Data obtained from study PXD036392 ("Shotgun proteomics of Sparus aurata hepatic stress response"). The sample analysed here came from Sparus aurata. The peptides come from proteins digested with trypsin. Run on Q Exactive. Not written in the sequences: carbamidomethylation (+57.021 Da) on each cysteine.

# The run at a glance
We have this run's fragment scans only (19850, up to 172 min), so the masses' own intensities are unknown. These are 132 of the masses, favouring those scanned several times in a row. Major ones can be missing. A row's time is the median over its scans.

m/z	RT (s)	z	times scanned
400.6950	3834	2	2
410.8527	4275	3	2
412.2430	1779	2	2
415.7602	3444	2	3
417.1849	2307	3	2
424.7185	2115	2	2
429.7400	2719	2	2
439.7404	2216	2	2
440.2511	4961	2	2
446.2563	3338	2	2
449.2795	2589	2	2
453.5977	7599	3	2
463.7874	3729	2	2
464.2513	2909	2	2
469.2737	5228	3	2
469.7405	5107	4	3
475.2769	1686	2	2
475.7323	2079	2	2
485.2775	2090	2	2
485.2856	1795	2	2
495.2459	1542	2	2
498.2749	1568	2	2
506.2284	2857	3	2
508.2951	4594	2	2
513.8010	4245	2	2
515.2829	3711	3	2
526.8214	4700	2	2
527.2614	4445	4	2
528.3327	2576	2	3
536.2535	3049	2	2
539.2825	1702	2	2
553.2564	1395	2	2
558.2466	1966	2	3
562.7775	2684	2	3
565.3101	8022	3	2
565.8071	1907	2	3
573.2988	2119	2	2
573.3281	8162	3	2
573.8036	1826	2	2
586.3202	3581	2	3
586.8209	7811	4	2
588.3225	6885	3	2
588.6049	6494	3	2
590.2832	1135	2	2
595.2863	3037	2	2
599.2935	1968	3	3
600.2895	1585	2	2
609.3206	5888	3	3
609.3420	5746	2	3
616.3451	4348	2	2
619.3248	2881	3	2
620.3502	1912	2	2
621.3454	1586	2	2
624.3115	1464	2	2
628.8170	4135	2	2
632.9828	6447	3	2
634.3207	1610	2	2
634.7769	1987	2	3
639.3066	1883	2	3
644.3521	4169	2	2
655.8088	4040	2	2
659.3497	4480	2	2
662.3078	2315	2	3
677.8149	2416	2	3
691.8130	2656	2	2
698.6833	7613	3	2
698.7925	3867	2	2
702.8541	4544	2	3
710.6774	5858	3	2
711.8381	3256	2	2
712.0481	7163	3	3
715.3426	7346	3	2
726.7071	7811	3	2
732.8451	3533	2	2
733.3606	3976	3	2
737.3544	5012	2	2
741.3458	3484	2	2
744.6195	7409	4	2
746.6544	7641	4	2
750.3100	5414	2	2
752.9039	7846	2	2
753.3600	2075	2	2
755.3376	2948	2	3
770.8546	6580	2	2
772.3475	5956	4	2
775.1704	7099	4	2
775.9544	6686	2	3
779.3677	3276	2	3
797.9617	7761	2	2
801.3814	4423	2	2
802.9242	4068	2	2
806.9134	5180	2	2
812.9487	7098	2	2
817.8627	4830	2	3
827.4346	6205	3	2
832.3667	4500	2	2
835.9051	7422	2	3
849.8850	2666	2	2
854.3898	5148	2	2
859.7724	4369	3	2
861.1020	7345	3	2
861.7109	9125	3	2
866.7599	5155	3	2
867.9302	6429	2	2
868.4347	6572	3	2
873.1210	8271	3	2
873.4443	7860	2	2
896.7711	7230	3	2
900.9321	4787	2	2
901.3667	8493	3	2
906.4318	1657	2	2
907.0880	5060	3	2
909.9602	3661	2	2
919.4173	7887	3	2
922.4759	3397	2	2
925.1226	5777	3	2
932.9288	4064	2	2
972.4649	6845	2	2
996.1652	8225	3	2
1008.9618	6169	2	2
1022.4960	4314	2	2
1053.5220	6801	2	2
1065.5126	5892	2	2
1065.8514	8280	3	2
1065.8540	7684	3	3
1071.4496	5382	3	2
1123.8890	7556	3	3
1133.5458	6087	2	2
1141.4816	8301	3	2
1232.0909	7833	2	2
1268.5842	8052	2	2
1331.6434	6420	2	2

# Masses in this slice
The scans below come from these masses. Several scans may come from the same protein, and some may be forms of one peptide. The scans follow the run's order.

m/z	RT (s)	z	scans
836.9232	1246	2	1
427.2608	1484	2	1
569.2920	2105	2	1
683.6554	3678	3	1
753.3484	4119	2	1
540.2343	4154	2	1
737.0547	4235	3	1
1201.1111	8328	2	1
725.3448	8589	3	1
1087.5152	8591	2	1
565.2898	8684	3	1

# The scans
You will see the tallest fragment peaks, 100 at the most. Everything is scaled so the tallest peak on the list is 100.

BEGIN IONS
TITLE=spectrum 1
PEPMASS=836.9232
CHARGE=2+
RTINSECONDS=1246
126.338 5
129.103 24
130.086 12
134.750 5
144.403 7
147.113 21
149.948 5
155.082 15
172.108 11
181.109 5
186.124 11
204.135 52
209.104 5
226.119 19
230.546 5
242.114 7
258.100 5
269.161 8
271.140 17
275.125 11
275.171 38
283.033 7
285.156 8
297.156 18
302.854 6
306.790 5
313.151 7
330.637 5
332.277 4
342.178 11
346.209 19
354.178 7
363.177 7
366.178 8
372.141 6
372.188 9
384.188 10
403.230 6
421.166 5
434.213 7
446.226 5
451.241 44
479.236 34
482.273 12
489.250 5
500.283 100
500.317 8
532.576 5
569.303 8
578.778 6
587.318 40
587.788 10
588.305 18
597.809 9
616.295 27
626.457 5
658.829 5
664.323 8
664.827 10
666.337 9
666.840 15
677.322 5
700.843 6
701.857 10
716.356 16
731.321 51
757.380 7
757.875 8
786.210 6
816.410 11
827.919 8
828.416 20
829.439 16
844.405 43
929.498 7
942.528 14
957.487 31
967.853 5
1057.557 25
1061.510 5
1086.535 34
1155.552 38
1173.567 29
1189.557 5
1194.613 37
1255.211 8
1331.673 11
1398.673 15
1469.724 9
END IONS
Interpretation: AAQAHHDIIESPGAAGK
Certainty: near certain, 99%
Source protein: Crystallin, zeta (quinone reductase) (CRYZ, A0A671VR93)
Fragment assignments:
147.113,y1 +K
204.135,y2 +G
275.171,y3 +A
346.209,y4 +A
403.230,y5 +G
500.283,y6 +P
587.318,y7 +S
716.356,y8 +E
829.439,y9 +I
942.528,y10 +I
1057.557,y11 +D
1194.613,y12 +H
597.809,y12++
1331.673,y13 +H
666.337,y13++
701.857,y14++ +A
271.140,b3 +AAQ
342.178,b4 +A
479.236,b5 +H
616.295,b6 +H
731.321,b7 +D
844.405,b8 +I
957.487,b9 +I
1086.535,b10 +E
1173.567,b11 +S
664.323,b13++ +PG
1398.673,b14 +A
1469.724,b15 +A
129.103,y1-H2O
130.086,y1-NH3
186.124,y2-H2O
569.303,y7-H2O
757.380,y15-NH3++
1155.552,b11-H2O
578.778,b11-NH3++
451.241,a5
816.410,a8
929.498,a9
827.919,p-H2O++
828.416,p-NH3++
155.082,int PG
181.109,int AH-CO
209.104,int AH
226.119,int PGA
242.114,int SPG
275.125,int HH
297.156,int PGAA
313.151,int SPGA
354.178,int PGAAG
366.178,int HDI
664.827,b13++ M+1
757.875,y15-NH3++ M+1

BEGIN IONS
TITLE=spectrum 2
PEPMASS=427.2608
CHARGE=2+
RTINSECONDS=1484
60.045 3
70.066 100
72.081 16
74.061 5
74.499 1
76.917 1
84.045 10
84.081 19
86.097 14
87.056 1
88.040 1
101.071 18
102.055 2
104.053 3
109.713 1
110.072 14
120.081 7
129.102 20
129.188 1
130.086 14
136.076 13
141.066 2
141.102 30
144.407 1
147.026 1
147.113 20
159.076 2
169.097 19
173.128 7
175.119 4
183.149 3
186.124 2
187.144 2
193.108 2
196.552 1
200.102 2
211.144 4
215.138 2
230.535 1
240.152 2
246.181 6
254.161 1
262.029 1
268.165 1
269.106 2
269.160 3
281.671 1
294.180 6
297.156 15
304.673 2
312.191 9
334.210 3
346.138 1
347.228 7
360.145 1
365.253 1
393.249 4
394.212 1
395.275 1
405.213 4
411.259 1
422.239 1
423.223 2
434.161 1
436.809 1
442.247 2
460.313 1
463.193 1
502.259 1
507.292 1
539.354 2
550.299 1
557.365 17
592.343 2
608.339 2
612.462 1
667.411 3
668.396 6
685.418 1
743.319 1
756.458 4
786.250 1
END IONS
Interpretation: PAQPLTVK
Certainty: near certain, 99%
Source protein: Phosphatidylethanolamine binding protein 1 (pebp1, A0A671XG20)
Fragment assignments:
147.113,y1 +K
246.181,y2 +V
347.228,y3 +T
460.313,y4 +L
557.365,y5 +P
685.418,y6 +Q
756.458,y7 +A
169.097,b2 +PA
297.156,b3 +Q
394.212,b4 +P
507.292,b5 +L
608.339,b6 +T
129.102,y1-H2O
130.086,y1-NH3
539.354,y5-H2O
667.411,y6-H2O
668.396,y6-NH3
334.210,y6-H2O++
141.102,a2
269.160,a3
183.149,int PL-CO
187.144,int LT-CO
200.102,int AQ
211.144,int PL
215.138,int LT
294.180,int PLT-H2O
312.191,int PLT
411.259,int PLTV
70.066,imm(P)
72.081,imm(V)
74.061,imm(T)
84.045,imm(Q-NH3)
84.081,imm(K-NH3)
86.097,imm(L/I)
101.071,imm(Q)

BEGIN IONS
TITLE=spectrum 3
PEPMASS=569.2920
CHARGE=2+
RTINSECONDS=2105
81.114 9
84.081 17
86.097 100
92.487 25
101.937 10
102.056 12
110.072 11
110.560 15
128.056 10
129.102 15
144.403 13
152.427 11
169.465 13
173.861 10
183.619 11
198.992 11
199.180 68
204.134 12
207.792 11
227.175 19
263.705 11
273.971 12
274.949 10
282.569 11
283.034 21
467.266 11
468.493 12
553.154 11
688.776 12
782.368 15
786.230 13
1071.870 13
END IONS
Interpretation: LIEAAGDTYGK
Certainty: very likely, 90%
Source protein: Retinol dehydrogenase (RDH8, A0A671X1F1)
Fragment assignments:
204.134,y2 +GK
782.368,y8
227.175,b2 +LI
129.102,y1-H2O
199.180,a2
84.081,imm(K-NH3)
86.097,imm(L/I)
102.056,imm(E)

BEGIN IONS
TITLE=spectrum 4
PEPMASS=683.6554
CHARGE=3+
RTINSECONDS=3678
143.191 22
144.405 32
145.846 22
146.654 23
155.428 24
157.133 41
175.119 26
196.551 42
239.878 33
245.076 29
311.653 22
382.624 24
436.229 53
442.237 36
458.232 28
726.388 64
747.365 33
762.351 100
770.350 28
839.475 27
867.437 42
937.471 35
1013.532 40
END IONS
Interpretation: IRGDNLGLSSCNPNDGFGR
Certainty: very likely, 90%
Source protein: Fibrinogen gamma chain (FGG, A0A671YIN0)
Fragment assignments:
175.119,y1 +R
436.229,y4 +GFG
762.351,y7 +PND
442.237,b4
726.388,b7 +NLG
839.475,b8 +L
1013.532,b10 +SS

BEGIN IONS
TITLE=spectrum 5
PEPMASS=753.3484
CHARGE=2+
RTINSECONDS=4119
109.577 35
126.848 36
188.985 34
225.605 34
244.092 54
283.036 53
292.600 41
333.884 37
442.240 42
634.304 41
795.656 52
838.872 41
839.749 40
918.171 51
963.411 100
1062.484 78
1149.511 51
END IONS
Interpretation: QDLSVEEACELGR
Certainty: very likely, 90%
Source protein: Proteasome subunit beta (PSMB5, A0A671X116)
Fragment assignments:
634.304,y5
963.411,y8 +EEA
1062.484,y9 +V
1149.511,y10 +S
244.092,b2 +QD

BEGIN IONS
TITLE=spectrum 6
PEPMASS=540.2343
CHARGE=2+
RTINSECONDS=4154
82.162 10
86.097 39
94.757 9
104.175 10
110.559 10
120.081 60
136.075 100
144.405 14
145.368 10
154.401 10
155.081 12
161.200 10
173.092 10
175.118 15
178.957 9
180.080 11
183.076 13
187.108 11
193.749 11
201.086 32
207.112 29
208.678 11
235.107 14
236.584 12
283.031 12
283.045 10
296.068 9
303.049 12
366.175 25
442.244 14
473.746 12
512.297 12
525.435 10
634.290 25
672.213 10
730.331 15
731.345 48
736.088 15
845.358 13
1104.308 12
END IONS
Interpretation: YADYNMFR
Certainty: very likely, 90%
Source protein: Fibrinogen gamma chain (FGG, A0A671YIN0)
Fragment assignments:
175.118,y1 +R
730.331,y5
845.358,y6 +D
235.107,b2 +YA
207.112,a2
120.081,imm(F)
136.075,imm(Y)

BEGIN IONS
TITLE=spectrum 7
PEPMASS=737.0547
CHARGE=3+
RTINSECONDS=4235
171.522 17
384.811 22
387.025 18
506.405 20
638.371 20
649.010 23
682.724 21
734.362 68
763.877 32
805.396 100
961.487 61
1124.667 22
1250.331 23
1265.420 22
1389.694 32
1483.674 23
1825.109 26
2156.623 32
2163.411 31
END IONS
Interpretation: AGQTVLIHGASGGVGVAACQLSR
Certainty: toss-up, 60%
Source protein: Crystallin, zeta (quinone reductase) (CRYZ, A0A671VR93), if the peptide is right
Fragment assignments:
734.362,y6
805.396,y7 +A
961.487,y9 +GV
1389.694,y15
763.877,y16++ +H

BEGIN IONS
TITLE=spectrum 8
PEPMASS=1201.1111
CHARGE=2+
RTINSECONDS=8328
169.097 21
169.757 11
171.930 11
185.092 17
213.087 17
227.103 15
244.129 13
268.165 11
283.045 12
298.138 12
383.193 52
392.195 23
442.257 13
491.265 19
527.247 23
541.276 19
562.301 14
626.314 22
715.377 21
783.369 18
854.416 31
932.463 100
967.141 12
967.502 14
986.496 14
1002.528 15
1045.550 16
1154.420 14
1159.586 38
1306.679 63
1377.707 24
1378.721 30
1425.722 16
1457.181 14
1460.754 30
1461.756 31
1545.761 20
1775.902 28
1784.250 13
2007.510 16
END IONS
Interpretation: SVGDPAVDSITTVNIPSWAVMNK
Certainty: very likely, 90%
Source protein: Lysosome membrane protein 2-like (LOC115592573, A0A671V3F1)
Fragment assignments:
392.195,y3 +MNK
491.265,y4 +V
562.301,y5 +A
932.463,y8 +PSW
1045.550,y9 +I
1159.586,y10 +N
1460.754,y13 +TTV
1775.902,y16 +DSI
244.129,b3 +SVG
527.247,b6 +DPA
626.314,b7 +V
169.097,b2-H2O
268.165,int PAV
383.193,int DPAV
541.276,int PSWAV
1461.756,y13 M+1

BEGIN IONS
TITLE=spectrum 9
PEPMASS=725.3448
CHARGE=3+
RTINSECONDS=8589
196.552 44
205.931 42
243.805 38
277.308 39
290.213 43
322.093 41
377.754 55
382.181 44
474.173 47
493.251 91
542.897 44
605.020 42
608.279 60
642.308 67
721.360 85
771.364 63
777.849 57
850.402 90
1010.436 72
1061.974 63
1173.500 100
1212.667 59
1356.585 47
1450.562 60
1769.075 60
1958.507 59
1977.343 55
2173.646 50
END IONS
Interpretation: PATATEAFLVYCEIDNFGR
Certainty: very likely, 90%
Source protein: Fibrinogen gamma chain (FGG, A0A671YIN0)
Fragment assignments:
493.251,y4
608.279,y5 +D
721.360,y6 +I
850.402,y7 +E
1010.436,y8 +C
1173.500,y9 +Y
642.308,b7
771.364,b8-H2O

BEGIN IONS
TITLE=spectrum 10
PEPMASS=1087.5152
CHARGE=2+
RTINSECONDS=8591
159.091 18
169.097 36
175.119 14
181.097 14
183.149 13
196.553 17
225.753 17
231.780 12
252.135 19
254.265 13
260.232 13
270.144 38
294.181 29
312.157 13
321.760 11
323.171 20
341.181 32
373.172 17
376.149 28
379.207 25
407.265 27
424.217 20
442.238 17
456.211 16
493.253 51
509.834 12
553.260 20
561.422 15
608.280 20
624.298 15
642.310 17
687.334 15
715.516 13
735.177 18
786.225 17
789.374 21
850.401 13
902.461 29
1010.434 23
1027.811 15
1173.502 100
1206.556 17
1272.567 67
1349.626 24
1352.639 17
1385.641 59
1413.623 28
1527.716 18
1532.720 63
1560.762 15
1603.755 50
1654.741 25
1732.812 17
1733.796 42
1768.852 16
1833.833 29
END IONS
Same neutral mass as scan 9, in a different charge state and at about the same time. Shared peaks include that scan's b7, y4, y5, y7, y8 and y9.
Interpretation: PATATEAFLVYCEIDNFGR
Certainty: near certain, 99%
Source protein: Fibrinogen gamma chain (FGG, A0A671YIN0)
Fragment assignments:
175.119,y1 +R
379.207,y3 +FG
493.253,y4 +N
608.280,y5 +D
850.401,y7 +EI
1010.434,y8 +C
1173.502,y9 +Y
1272.567,y10 +V
1385.641,y11 +L
1532.720,y12 +F
1603.755,y13 +A
1732.812,y14 +E
1833.833,y15 +T
169.097,b2 +PA
270.144,b3 +T
341.181,b4 +A
642.310,b7 +TEA
789.374,b8 +F
902.461,b9 +L
252.135,b3-H2O
323.171,b4-H2O
424.217,b5-H2O
553.260,b6-H2O
624.298,b7-H2O
373.172,int ATEA

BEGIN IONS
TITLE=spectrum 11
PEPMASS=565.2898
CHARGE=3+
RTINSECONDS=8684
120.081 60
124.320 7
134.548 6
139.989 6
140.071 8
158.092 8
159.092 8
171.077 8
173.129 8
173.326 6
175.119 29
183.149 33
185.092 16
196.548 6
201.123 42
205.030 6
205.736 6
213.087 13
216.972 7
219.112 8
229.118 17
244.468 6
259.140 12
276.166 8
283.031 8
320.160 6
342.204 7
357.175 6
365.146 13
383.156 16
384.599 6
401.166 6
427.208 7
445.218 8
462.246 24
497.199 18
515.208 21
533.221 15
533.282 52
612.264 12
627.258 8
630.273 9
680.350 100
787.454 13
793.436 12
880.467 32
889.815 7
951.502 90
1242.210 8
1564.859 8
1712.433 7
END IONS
Interpretation: ETSTNPIASIFAWTR
Certainty: near certain, 99%
Source protein: Isocitrate dehydrogenase [NADP] (IDH1, A0A671YFF8)
Fragment assignments:
175.119,y1 +R
276.166,y2 +T
462.246,y3 +W
533.282,y4 +A
680.350,y5 +F
793.436,y6 +I
880.467,y7 +S
951.502,y8 +A
533.221,b5
630.273,b6 +P
158.092,y1-NH3
259.140,y2-NH3
445.218,y3-NH3
213.087,b2-H2O
401.166,b4-H2O
515.208,b5-H2O
612.264,b6-H2O
173.129,int SI-CO
201.123,int SI
219.112,int FA
120.081,imm(F)
159.092,imm(W)

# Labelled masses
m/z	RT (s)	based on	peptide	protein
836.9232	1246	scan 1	AAQAHHDIIESPGAAGK	CRYZ
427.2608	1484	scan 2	PAQPLTVK	pebp1
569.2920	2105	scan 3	LIEAAGDTYGK	RDH8
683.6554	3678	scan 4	IRGDNLGLSSCNPNDGFGR	FGG
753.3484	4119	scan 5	QDLSVEEACELGR	PSMB5
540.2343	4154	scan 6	YADYNMFR	FGG
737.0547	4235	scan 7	AGQTVLIHGASGGVGVAACQLSR (uncertain)	CRYZ, if the peptide is right
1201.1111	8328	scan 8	SVGDPAVDSITTVNIPSWAVMNK	Lysosome membrane protein 2-like (A0A671V3F1)
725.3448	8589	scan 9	PATATEAFLVYCEIDNFGR	FGG
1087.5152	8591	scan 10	PATATEAFLVYCEIDNFGR	FGG
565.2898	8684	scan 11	ETSTNPIASIFAWTR	IDH1

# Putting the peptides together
- Scans 4, 6, 9 and 10: 3 peptides of Fibrinogen gamma chain (FGG, A0A671YIN0). These scans cover residues 23-41, 193-211 and 281-288 of its 433 residues.